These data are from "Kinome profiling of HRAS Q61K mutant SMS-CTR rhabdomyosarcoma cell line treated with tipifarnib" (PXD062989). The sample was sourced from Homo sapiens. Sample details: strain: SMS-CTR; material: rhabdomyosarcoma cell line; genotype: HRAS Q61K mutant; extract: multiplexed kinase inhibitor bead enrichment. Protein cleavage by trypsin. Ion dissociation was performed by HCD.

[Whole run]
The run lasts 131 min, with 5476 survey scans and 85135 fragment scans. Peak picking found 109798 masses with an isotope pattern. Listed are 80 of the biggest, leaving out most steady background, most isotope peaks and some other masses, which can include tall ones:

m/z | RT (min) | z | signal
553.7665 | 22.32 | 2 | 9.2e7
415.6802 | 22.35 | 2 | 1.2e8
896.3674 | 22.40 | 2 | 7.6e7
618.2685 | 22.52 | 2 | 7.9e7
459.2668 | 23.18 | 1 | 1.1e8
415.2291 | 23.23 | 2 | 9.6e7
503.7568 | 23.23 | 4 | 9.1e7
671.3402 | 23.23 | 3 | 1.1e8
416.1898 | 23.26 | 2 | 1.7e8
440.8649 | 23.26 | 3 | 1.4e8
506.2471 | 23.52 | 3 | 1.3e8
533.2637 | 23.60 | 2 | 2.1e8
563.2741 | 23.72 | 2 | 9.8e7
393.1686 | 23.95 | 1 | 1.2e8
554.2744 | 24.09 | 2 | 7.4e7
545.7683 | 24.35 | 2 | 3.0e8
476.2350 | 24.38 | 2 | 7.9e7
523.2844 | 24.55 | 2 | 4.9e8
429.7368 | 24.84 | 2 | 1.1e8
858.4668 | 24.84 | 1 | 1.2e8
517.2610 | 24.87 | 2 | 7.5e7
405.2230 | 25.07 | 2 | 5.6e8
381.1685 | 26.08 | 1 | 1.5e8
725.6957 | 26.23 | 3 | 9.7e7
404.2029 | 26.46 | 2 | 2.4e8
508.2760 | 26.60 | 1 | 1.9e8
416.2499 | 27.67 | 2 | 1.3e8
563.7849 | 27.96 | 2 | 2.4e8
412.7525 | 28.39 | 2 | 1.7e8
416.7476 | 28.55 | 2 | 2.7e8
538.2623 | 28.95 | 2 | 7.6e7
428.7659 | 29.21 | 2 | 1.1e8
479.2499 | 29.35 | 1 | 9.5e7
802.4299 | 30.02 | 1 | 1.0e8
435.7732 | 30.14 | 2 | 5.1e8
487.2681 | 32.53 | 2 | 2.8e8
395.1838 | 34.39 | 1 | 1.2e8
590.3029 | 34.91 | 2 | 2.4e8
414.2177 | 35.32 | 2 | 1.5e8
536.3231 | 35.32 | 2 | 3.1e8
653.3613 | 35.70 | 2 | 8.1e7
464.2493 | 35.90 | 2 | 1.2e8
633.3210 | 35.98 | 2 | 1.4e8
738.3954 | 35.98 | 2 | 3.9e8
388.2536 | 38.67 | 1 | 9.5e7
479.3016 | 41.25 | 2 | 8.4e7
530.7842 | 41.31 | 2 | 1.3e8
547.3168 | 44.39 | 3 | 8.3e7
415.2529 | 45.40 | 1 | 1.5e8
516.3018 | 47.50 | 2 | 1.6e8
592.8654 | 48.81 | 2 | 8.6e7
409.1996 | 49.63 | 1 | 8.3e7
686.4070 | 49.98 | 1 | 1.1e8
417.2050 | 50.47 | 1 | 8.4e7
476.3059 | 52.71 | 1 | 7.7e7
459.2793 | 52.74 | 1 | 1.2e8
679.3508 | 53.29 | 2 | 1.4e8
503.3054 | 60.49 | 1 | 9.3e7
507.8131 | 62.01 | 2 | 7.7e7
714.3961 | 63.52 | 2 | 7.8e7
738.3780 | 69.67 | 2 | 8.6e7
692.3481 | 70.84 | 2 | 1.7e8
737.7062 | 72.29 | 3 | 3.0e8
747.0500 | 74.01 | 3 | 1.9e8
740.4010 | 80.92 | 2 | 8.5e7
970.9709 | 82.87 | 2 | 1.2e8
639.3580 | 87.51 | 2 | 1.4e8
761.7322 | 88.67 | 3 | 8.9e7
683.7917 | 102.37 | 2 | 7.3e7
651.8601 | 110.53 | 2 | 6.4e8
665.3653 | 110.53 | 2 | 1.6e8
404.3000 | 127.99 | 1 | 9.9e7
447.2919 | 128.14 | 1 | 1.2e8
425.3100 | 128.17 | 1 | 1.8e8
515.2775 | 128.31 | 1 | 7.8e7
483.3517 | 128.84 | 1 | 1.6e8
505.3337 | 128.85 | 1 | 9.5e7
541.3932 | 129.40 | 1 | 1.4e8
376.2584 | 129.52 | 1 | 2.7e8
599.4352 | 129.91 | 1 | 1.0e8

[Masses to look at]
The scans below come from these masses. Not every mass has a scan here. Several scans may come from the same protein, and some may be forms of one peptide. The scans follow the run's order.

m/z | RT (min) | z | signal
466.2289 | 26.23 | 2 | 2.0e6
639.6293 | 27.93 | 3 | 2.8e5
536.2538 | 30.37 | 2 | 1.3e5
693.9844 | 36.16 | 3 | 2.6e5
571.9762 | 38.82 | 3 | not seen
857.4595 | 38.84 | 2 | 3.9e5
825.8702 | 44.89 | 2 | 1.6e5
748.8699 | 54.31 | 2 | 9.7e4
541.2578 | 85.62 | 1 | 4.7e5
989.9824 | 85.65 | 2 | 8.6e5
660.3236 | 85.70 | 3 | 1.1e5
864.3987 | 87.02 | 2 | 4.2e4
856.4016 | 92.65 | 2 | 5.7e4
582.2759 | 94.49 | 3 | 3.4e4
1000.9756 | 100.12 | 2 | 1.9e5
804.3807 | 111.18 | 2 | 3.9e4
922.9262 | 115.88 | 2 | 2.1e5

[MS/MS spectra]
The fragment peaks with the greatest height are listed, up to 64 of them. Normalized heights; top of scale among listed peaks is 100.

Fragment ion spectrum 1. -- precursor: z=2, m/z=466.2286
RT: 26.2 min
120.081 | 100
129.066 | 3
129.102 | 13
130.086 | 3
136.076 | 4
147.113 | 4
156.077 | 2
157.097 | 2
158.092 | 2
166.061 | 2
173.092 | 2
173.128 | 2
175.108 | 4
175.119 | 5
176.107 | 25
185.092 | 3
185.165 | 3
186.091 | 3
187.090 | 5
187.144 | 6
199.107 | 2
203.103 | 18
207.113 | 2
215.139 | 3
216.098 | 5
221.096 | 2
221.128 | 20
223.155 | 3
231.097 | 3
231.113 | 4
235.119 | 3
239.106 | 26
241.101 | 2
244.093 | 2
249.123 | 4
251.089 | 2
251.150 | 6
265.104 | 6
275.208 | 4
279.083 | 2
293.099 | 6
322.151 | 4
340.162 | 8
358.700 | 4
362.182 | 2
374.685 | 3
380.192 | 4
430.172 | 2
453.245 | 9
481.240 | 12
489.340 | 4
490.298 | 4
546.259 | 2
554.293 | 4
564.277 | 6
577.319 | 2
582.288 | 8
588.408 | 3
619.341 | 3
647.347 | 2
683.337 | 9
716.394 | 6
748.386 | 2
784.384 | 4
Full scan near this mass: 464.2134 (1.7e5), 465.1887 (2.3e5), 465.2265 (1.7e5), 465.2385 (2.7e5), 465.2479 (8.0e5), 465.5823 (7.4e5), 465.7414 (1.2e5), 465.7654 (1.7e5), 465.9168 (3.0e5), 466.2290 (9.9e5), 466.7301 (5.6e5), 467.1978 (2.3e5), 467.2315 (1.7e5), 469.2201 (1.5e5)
Possible sequences: {"FTTEIHPS": "near certain"}
Ion assignments:
* 120.081 = imm(F)
* 221.128 = a2
* 203.103 = y2
* 481.240 = internal TEIH
* 683.337 = y6
* 453.245 = y4
* 582.288 = y5
* 340.162 = y3
* 251.150 = internal IH
* 564.277 = y5-H2O
* 322.151 = y3-H2O
* 784.384 = y7
* 249.123 = b2
* 380.192 = internal EIH
* 231.113 = b2-H2O
* 231.097 = internal TE
* 235.119 = internal HP
* 185.092 = y2-H2O
* 223.155 = internal IH-CO
* 362.182 = internal EIH-H2O

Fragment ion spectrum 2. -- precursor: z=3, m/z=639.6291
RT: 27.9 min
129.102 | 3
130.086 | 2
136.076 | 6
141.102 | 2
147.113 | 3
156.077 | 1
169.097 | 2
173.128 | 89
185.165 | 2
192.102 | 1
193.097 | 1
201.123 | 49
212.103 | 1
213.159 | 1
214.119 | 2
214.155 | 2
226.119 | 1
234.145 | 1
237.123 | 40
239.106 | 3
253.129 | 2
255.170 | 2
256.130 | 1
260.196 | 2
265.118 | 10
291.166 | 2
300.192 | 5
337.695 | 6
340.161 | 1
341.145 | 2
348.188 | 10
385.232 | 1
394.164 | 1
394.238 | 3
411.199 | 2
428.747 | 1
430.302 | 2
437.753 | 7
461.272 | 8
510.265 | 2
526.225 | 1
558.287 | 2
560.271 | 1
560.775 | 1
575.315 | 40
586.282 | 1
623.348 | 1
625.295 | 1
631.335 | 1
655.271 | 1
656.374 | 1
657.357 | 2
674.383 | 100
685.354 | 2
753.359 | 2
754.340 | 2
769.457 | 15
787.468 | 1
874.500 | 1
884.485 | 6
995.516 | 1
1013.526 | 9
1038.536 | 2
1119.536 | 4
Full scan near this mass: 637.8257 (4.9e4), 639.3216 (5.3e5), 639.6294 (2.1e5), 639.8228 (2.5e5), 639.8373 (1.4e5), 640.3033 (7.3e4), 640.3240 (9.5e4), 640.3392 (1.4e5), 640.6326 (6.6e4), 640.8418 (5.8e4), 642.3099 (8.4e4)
Possible sequences: {"APQDPASMPC[Carbamidomethyl]TRPPSAPH": "toss-up"}
Ion assignments:
* 1119.536 = y10
* 411.199 = y4
* 141.102 = a2
* 169.097 = b2
* 253.129 = y2
* 753.359 = y14^2
* 560.775 = y10^2 M+1
* 156.077 = y1
* 560.271 = y10^2

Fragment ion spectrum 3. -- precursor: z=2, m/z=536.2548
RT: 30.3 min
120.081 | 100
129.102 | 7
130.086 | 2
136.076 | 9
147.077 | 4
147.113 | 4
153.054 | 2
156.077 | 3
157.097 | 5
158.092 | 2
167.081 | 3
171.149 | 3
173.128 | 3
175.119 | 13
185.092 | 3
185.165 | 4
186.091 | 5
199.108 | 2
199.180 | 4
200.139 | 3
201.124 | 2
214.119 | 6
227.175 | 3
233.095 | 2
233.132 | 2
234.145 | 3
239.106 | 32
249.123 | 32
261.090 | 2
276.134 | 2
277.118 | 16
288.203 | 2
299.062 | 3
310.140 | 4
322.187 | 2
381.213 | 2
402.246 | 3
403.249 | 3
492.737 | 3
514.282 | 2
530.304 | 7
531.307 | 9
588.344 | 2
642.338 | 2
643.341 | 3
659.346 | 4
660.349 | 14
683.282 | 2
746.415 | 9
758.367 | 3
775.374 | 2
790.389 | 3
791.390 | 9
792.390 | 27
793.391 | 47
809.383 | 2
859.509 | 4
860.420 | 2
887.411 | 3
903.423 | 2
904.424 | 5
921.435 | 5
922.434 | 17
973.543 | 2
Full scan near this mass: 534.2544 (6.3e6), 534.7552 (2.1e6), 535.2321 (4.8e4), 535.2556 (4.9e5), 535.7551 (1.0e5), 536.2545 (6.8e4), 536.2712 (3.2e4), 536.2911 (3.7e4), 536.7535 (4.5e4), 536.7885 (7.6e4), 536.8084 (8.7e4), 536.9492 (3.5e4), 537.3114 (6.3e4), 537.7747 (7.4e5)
Possible sequences: {"SPEDVYFSK": "very likely"}
Ion assignments:
* 120.081 = imm(F)
* 136.076 = imm(Y)
* 129.102 = y1-H2O
* 157.097 = a2
* 147.113 = y1
* 887.411 = y7
* 643.341 = y5
* 185.092 = b2
* 167.081 = b2-H2O
* 758.367 = y6
* 492.737 = y8^2
* 234.145 = y2
* 130.086 = y1-NH3
* 381.213 = y3

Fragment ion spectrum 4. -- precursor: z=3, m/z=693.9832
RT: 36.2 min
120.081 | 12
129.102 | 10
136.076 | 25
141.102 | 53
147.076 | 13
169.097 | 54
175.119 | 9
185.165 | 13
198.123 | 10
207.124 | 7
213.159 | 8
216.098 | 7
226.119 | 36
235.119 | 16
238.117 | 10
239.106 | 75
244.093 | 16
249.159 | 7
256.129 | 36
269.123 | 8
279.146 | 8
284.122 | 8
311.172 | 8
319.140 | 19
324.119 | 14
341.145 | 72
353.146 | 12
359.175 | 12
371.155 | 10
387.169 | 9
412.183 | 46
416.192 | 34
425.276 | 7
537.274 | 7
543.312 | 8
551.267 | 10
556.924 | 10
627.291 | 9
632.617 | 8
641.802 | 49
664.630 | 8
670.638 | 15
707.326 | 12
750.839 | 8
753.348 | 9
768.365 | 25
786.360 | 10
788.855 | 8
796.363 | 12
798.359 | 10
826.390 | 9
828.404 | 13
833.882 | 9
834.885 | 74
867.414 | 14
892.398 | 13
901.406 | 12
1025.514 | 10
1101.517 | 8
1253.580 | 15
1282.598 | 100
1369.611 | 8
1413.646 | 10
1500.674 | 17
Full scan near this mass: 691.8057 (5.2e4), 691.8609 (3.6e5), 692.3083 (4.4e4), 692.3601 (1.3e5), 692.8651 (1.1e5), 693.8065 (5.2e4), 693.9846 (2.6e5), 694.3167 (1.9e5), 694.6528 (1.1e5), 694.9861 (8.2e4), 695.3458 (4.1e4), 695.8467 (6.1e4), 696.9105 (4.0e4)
Possible sequences: {"APQDPASMPC[Carbamidomethyl]TRPPSAPHY": "near certain"}
Ion assignments:
* 1282.598 = y11
* 834.885 = y15^2
* 341.145 = internal PQD
* 169.097 = b2
* 141.102 = a2
* 641.802 = y11^2
* 412.183 = b4
* 226.119 = internal PQ
* 256.129 = internal PAS
* 416.192 = y3
* 768.365 = y7
* 136.076 = imm(Y)
* 319.140 = y2
* 1500.674 = y13
* 235.119 = internal PH
* 244.093 = internal QD
* 892.398 = y16^2
* 707.326 = y12^2
* 238.117 = internal PAS-H2O
* 786.360 = y14^2
* 371.155 = internal DPAS
* 198.123 = internal PQ-CO
* 1025.514 = y9
* 1413.646 = y12
* 387.169 = internal PASM
* 284.122 = internal DPA
* 788.855 = b15-NH3^2
* 750.839 = y13^2
* 279.146 = b3-H2O
* 216.098 = internal QD-CO
* 207.124 = internal PH-CO

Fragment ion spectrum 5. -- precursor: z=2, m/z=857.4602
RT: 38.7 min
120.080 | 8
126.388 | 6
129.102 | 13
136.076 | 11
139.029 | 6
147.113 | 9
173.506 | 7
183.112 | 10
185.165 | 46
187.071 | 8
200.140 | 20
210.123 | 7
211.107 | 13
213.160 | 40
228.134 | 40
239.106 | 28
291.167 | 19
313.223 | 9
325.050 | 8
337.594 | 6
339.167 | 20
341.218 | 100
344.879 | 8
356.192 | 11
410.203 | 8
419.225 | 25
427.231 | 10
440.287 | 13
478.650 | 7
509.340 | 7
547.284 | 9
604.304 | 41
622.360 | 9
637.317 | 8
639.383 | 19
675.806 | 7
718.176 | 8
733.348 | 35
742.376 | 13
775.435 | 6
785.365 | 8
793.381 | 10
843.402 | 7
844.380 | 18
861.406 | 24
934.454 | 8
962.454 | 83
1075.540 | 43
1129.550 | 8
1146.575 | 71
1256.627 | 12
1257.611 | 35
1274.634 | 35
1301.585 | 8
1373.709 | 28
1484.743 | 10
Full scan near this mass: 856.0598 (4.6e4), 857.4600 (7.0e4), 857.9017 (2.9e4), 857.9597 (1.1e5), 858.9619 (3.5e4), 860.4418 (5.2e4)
Possible sequences: {"LVQVQALTQEGQGAGSK": "near certain"}
Ion assignments:
* 341.218 = b3
* 962.454 = y10
* 1146.575 = y12
* 185.165 = a2
* 1075.540 = y11
* 604.304 = y7
* 213.160 = b2
* 228.134 = internal VQ
* 733.348 = y8
* 1274.634 = y13
* 1257.611 = y13-NH3
* 1373.709 = y14
* 419.225 = y5
* 861.406 = y9
* 200.140 = internal VQ-CO
* 639.383 = b6
* 291.167 = y3
* 844.380 = y9-NH3
* 440.287 = b4
* 742.376 = y15-H2O^2
* 129.102 = y1-H2O
* 1256.627 = y13-H2O
* 356.192 = internal QVQ
* 1484.743 = y15-NH3
* 427.231 = internal QVQA
* 313.223 = a3
* 147.113 = y1
* 547.284 = y6
* 622.360 = b6-NH3
* 187.071 = internal EG
* 1129.550 = y12-NH3
* 843.402 = y9-H2O

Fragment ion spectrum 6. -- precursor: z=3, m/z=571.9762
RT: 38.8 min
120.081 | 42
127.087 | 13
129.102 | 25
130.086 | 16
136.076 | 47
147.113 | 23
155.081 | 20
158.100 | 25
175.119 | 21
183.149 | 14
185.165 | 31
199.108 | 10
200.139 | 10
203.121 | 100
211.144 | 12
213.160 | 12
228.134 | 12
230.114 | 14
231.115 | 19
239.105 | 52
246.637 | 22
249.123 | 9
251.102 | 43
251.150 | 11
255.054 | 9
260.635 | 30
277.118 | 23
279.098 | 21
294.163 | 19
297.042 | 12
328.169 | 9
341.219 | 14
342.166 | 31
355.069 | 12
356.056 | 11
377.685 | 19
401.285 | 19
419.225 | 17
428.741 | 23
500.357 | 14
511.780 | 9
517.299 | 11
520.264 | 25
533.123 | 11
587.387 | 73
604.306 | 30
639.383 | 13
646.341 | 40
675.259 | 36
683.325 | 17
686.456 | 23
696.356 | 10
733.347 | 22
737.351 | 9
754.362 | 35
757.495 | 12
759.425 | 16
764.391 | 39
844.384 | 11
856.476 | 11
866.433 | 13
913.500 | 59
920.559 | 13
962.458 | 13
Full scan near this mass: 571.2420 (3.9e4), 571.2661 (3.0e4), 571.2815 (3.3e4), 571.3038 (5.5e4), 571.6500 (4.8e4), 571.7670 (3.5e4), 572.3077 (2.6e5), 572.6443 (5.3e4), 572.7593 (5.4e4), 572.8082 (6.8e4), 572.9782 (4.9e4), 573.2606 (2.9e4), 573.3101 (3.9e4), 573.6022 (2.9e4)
Same neutral mass as scan 5, in a different charge state and at about the same time. Shared peaks include that scan's b2, b3, b6, y1, y5, y7, y8 and y10.
Possible sequences: {"LVQVQALTQEGQGAGSK": "very likely"}
Ion assignments:
* 185.165 = a2
* 604.306 = y7
* 129.102 = y1-H2O
* 147.113 = y1
* 733.347 = y8
* 419.225 = y5
* 130.086 = y1-NH3
* 341.219 = b3
* 639.383 = b6
* 962.458 = y10
* 213.160 = b2
* 844.384 = y9-NH3

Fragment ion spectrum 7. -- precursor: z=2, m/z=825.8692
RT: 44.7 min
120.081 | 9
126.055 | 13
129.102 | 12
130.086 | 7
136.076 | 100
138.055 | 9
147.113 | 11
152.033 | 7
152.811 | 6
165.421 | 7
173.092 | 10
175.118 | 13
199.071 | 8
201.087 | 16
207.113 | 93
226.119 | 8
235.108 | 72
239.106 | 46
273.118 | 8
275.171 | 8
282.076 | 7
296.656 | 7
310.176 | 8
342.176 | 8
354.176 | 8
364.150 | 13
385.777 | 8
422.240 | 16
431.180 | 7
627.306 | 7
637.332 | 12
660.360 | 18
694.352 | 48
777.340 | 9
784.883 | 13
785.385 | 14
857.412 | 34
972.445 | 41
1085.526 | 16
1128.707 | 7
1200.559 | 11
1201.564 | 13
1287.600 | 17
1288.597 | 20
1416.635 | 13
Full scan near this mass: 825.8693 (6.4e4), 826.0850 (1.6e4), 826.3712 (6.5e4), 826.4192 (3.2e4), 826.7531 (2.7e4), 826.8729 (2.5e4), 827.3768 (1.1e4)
Possible sequences: {"YAESDLDYGTNFQK": "near certain"}
Ion assignments:
* 136.076 = imm(Y)
* 207.113 = a2
* 235.108 = b2
* 694.352 = y6
* 972.445 = y8
* 857.412 = y7
* 1288.597 = y11 M+1
* 1287.600 = y11
* 1085.526 = y9
* 422.240 = y3
* 201.087 = internal AE
* 364.150 = b3
* 1201.564 = y10 M+1
* 1416.635 = y12
* 637.332 = y5
* 129.102 = y1-H2O
* 147.113 = y1
* 1200.559 = y10
* 173.092 = internal AE-CO
* 120.081 = imm(F)
* 275.171 = y2
* 273.118 = internal GTN
* 130.086 = y1-NH3
* 431.180 = internal SDLD

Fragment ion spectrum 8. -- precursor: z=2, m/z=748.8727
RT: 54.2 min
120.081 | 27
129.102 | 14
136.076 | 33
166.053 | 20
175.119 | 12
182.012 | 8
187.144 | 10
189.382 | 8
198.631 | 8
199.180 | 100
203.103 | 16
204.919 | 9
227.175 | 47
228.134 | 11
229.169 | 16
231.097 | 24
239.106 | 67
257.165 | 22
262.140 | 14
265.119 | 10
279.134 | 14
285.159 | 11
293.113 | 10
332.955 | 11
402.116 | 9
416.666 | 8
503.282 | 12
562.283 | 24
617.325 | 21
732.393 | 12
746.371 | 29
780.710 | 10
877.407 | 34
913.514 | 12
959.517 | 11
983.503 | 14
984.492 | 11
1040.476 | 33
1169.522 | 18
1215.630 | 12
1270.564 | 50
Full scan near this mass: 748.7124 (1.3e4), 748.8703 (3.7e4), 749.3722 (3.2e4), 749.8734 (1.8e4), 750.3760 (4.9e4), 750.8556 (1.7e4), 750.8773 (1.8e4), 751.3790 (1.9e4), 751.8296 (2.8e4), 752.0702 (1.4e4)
Possible sequences: {"IITEYMENGALDK": "very likely"}
Ion assignments:
* 199.180 = a2
* 1270.564 = y11
* 227.175 = b2
* 877.407 = y8
* 1040.476 = y9
* 136.076 = imm(Y)
* 746.371 = y7
* 231.097 = internal TE
* 617.325 = y6
* 1169.522 = y10
* 203.103 = internal TE-CO
* 129.102 = y1-H2O
* 262.140 = y2
* 503.282 = y5
* 293.113 = internal EY
* 265.119 = internal EY-CO

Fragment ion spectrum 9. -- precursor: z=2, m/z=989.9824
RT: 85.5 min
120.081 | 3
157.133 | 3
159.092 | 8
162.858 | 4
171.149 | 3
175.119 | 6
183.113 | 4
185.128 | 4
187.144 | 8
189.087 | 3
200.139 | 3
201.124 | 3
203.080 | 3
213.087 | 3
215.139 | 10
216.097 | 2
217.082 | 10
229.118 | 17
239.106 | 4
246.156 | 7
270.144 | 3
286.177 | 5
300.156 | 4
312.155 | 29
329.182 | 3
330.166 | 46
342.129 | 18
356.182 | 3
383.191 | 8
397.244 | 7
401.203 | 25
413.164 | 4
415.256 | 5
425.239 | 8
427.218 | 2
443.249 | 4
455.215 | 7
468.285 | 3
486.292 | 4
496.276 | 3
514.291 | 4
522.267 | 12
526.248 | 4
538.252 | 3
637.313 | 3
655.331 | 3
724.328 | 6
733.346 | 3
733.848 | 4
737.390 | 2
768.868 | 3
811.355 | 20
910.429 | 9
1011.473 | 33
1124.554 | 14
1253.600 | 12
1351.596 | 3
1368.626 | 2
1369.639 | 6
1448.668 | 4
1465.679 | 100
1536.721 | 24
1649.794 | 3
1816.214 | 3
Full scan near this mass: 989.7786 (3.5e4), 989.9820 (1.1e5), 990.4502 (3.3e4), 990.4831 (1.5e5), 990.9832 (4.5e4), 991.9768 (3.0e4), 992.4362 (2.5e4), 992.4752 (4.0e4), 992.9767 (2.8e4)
Possible sequences: {"IDTIAPDEITVSSDFEAR": "near certain"}
Ion assignments:
* 1465.679 = y13
* 330.166 = b3
* 1011.473 = y9
* 312.155 = b3-H2O
* 401.203 = internal DTIA
* 1536.721 = y14
* 811.355 = y7
* 342.129 = internal PDE
* 229.118 = b2
* 1124.554 = y10
* 1253.600 = y11
* 522.267 = y4
* 215.139 = internal TI
* 217.082 = internal DT
* 910.429 = y8
* 425.239 = b4-H2O
* 187.144 = internal TI-CO
* 455.215 = internal PDEI
* 246.156 = y2
* 724.328 = y6
* 175.119 = y1
* 415.256 = a4
* 286.177 = internal TIA
* 514.291 = b5
* 413.164 = internal APDE
* 733.848 = y13^2 M+1
* 1448.668 = y13-NH3
* 486.292 = a5
* 443.249 = b4
* 185.128 = internal IA
* 213.087 = internal PD
* 157.133 = internal IA-CO
* 1649.794 = y15
* 201.124 = a2
* 496.276 = b5-H2O
* 733.346 = y13^2
* 1351.596 = y12-NH3
* 189.087 = internal DT-CO
* 655.331 = internal PDEITV
* 768.868 = y14^2
* 120.081 = imm(F)
* 1368.626 = y12

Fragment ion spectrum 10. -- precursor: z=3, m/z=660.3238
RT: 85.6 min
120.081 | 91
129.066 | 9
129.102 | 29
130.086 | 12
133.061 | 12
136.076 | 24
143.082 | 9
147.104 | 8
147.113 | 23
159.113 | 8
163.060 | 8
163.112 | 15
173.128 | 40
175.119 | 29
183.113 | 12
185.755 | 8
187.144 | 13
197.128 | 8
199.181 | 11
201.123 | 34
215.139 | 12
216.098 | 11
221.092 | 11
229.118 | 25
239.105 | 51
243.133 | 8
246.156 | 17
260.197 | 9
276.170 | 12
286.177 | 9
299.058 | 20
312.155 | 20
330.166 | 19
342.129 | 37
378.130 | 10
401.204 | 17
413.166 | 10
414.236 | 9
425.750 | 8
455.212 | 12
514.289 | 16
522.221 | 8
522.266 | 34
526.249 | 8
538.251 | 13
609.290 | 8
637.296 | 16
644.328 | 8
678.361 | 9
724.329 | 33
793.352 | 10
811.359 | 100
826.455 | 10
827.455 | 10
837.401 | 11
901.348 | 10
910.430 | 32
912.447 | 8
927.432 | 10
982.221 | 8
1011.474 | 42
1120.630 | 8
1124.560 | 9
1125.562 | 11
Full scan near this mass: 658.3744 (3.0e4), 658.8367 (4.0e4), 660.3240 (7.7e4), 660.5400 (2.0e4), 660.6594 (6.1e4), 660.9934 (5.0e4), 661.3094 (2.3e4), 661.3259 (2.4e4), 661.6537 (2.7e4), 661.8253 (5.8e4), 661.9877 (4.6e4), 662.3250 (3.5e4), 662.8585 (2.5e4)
The same neutral mass as scan 9, at another charge and at about the same time. The peaks in common include that scan's y1, y2, y4, y6, y7, y8, y9 and y10.
Possible sequences: {"IDTIAPDEITVSSDFEAR": "near certain"}
Ion assignments:
* 811.359 = y7
* 120.081 = imm(F)
* 1011.474 = y9
* 342.129 = internal PDE
* 522.266 = y4
* 201.123 = a2
* 724.329 = y6
* 910.430 = y8
* 175.119 = y1
* 229.118 = b2
* 312.155 = b3-H2O
* 330.166 = b3
* 401.204 = internal DTIA
* 246.156 = y2
* 514.289 = b5
* 637.296 = y5
* 187.144 = internal TI-CO
* 215.139 = internal TI
* 455.212 = internal PDEI
* 837.401 = b8-H2O
* 1125.562 = y10 M+1
* 793.352 = y7-H2O
* 413.166 = internal APDE
* 286.177 = internal TIA
* 1124.560 = y10
* 197.128 = internal TI-H2O
* 243.133 = internal EI

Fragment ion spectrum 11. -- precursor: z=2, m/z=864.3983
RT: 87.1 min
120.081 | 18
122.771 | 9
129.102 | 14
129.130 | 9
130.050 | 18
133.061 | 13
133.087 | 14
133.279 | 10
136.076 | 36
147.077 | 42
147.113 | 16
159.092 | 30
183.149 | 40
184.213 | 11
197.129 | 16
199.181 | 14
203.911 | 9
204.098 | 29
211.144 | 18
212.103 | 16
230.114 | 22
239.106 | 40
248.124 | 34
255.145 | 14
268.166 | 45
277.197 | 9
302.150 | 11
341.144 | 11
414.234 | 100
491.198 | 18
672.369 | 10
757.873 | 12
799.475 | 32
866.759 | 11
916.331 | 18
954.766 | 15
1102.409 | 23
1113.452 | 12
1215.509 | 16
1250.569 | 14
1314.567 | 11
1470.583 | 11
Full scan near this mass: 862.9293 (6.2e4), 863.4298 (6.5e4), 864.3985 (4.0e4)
Possible sequences: {"M[Oxidation]HC[Carbamidomethyl]AVDGEWLVPIGQ": "very likely"}
Ion assignments:
* 414.234 = y4
* 268.166 = internal PIG
* 147.077 = y1
* 159.092 = imm(W)
* 204.098 = y2
* 1102.409 = b9
* 916.331 = b8
* 130.050 = y1-NH3
* 1250.569 = b11-CH4SO
* 1314.567 = b11

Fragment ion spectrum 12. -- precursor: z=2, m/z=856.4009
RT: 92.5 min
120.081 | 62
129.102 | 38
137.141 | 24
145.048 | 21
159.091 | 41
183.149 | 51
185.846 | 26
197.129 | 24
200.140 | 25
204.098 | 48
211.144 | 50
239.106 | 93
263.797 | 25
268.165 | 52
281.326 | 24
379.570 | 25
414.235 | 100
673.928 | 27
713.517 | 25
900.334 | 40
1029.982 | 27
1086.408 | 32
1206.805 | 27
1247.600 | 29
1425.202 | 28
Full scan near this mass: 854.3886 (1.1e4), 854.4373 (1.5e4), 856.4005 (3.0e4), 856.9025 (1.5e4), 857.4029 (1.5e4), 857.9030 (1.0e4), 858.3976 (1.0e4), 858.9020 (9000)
Against scan 11, this peptide measures about 15.99 Da lighter. Shared peaks include scan 11's y2 and y4. Shifted by that mass: scan 11's b8 to 900.334, b9 to 1086.408.
Possible sequences: {"MHC[Carbamidomethyl]AVDGEWLVPIGQ": "very likely"}
Ion assignments:
* 414.235 = y4
* 268.165 = internal PIG
* 204.098 = y2
* 159.091 = imm(W)
* 900.334 = b8
* 1086.408 = b9

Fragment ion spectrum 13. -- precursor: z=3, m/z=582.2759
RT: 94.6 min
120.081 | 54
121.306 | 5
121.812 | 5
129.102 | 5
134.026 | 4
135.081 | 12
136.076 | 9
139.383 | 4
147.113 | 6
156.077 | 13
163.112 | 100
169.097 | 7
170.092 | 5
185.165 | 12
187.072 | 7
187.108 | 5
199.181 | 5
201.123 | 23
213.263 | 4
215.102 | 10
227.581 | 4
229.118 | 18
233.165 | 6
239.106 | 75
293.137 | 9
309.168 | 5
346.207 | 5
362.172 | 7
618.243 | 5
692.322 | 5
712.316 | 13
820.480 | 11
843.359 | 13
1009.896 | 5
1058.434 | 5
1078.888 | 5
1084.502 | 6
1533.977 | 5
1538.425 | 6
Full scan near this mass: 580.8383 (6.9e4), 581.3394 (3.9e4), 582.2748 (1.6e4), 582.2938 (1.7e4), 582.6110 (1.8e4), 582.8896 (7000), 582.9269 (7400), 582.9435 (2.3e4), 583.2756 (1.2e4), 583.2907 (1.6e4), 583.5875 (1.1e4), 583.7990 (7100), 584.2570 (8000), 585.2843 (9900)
Possible sequences: {"VDFLGEAGIMGQFSHH": "very likely"}
Ion assignments:
* 120.081 = imm(F)
* 843.359 = y7
* 156.077 = y1
* 712.316 = y6
* 215.102 = b2
* 293.137 = y2
* 362.172 = b3
* 1084.502 = y10
* 187.108 = a2
* 692.322 = y13^2

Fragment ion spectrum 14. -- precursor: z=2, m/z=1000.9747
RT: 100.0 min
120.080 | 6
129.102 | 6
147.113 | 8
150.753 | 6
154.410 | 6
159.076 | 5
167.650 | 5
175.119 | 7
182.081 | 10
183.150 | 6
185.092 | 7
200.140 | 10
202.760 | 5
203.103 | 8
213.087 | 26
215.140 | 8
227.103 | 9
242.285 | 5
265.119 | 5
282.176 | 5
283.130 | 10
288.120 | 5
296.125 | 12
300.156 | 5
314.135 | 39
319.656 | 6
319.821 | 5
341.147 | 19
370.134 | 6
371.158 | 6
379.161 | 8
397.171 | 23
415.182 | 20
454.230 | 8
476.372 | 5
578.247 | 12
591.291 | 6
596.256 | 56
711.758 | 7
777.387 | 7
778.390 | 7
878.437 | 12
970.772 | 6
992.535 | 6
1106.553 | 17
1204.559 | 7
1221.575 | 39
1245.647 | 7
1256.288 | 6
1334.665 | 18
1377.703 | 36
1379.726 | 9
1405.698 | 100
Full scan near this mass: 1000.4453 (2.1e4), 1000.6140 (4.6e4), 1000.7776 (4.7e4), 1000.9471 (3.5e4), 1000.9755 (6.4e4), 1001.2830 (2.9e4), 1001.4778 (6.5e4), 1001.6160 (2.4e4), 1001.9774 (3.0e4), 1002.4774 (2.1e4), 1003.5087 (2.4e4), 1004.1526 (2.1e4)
Possible sequences: {"RTEGFSVTLDDLAPDTTY": "near certain"}
Ion assignments:
* 1405.698 = b13
* 596.256 = y5
* 314.135 = internal PDT
* 1221.575 = b11
* 1377.703 = a13
* 213.087 = internal PD
* 415.182 = internal DDLA
* 1334.665 = b12
* 1106.553 = b10
* 296.125 = internal PDT-H2O
* 878.437 = b8
* 578.247 = y5-H2O
* 283.130 = y2
* 182.081 = y1
* 203.103 = internal TT
* 215.140 = internal TL
* 778.390 = b7 M+1
* 185.092 = internal PD-CO
* 777.387 = b7
* 1204.559 = b11-NH3
* 120.080 = imm(F)
* 591.291 = b5
* 288.120 = internal TEG
* 300.156 = internal DLA
* 265.119 = y2-H2O

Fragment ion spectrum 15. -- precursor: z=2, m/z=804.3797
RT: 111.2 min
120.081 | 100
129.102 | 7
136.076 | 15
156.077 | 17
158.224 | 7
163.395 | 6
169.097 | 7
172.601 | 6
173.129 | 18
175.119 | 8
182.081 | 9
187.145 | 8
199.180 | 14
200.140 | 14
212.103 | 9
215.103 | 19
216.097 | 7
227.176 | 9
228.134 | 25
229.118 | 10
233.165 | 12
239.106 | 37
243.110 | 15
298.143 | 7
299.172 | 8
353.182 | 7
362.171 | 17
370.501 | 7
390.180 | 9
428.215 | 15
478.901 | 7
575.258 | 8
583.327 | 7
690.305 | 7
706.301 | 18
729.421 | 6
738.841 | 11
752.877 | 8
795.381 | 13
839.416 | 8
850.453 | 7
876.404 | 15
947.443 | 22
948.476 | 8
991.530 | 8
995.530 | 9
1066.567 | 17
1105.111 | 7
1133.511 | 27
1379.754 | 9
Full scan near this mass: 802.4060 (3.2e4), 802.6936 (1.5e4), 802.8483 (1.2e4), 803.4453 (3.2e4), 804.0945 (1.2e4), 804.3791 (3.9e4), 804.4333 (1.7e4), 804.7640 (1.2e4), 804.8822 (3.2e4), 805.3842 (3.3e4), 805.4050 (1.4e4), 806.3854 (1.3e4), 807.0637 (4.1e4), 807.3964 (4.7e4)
Relative to scan 13, this peptide measures about 137.06 Da lighter. Shared peaks include that scan's b2, b3 and y1. Shifted by that mass: scan 13's y6 to 575.258 (y5 here), y7 to 706.301 (y6 here), y10 to 947.443 (y9 here).
Possible sequences: {"VDFLGEAGIMGQFSH": "near certain"}
Ion assignments:
* 120.081 = imm(F)
* 1133.511 = y11
* 947.443 = y9
* 215.103 = b2
* 706.301 = y6
* 362.171 = b3
* 156.077 = y1
* 876.404 = y8
* 243.110 = y2
* 795.381 = parent-H2O^2
* 390.180 = y3
* 575.258 = y5

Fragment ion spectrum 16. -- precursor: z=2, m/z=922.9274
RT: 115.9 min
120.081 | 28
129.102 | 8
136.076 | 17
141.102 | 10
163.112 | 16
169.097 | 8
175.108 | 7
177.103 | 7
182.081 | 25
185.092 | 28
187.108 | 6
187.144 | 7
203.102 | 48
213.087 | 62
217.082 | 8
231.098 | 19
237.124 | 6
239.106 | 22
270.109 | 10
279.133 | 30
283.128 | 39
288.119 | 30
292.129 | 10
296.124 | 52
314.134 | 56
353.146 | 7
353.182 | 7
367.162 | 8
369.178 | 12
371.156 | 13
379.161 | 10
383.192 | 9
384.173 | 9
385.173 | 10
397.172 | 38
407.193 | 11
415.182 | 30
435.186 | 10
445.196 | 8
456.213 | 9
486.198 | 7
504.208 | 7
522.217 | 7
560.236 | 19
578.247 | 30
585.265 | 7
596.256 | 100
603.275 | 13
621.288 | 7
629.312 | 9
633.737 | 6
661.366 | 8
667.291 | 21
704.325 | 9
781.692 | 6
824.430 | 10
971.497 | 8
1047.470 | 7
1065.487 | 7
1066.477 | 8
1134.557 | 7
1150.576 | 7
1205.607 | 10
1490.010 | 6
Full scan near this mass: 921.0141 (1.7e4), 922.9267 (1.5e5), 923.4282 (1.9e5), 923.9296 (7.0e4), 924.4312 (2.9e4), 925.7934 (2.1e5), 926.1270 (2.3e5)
Against scan 14, the neutral mass is about 156.09 Da lighter. Shared peaks include that scan's y1, y2 and y5. Shifted by that mass: that scan's b5 to 435.186 (b4 here), b7 to 621.288 (b6 here), b11 to 1065.487 (b10 here).
Possible sequences: {"TEGFSVTLDDLAPDTTY": "near certain"}
Ion assignments:
* 596.256 = y5
* 213.087 = b2-H2O
* 314.134 = internal PDT
* 296.124 = internal PDT-H2O
* 203.102 = a2
* 283.128 = y2
* 578.247 = y5-H2O
* 415.182 = internal DDLA
* 288.119 = b3
* 120.081 = imm(F)
* 182.081 = y1
* 667.291 = y6
* 231.098 = b2
* 136.076 = imm(Y)
* 603.275 = b6-H2O
* 407.193 = a4
* 435.186 = b4
* 270.109 = b3-H2O
* 141.102 = internal AP-CO
* 385.173 = internal APDT
* 292.129 = internal GFS
* 704.325 = b7-H2O
* 384.173 = y3
* 169.097 = internal AP
* 217.082 = internal DT
* 445.196 = internal TLDD
* 504.208 = b5-H2O
* 522.217 = b5
* 1065.487 = b10
* 621.288 = b6
* 1047.470 = b10-H2O
* 187.108 = internal SV

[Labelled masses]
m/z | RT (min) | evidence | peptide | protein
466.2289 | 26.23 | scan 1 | FTTEIHPS | EPHA2
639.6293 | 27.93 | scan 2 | APQDPASMPC[Carbamidomethyl]TRPPSAPH (uncertain) | EPHA2, if the peptide is right
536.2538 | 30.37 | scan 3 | SPEDVYFSK | EPHA2
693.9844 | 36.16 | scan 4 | APQDPASMPC[Carbamidomethyl]TRPPSAPHY | EPHA2
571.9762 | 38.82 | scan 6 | LVQVQALTQEGQGAGSK | EPHA2
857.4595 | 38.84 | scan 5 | LVQVQALTQEGQGAGSK | EPHA2
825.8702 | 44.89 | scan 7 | YAESDLDYGTNFQK | EPHA2
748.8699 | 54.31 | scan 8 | IITEYMENGALDK | EPHA2
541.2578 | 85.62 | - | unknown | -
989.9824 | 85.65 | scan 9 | IDTIAPDEITVSSDFEAR | EPHA2
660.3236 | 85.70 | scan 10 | IDTIAPDEITVSSDFEAR | EPHA2
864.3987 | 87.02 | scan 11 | M[Oxidation]HC[Carbamidomethyl]AVDGEWLVPIGQ | EPHA2
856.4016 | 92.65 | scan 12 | MHC[Carbamidomethyl]AVDGEWLVPIGQ | EPHA2
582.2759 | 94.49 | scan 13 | VDFLGEAGIMGQFSHH | EPHA2
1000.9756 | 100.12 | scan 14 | RTEGFSVTLDDLAPDTTY | EPHA2
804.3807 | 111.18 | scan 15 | VDFLGEAGIMGQFSH | EPHA2
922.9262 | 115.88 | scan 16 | TEGFSVTLDDLAPDTTY | EPHA2

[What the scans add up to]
- Scans 1, 3, 4, 5, 6, 7, 8, 9, 10, 11, 12, 13, 14, 15 and 16: 12 peptides of Ephrin type-A receptor 2 (EPHA2, P29317). These scans cover residues 123-136, 142-159, 245-259, 316-334, 486-520, 570-578, 604-611, 658-673 and 690-702 of its 976 residues. Scan 2 may belong here too.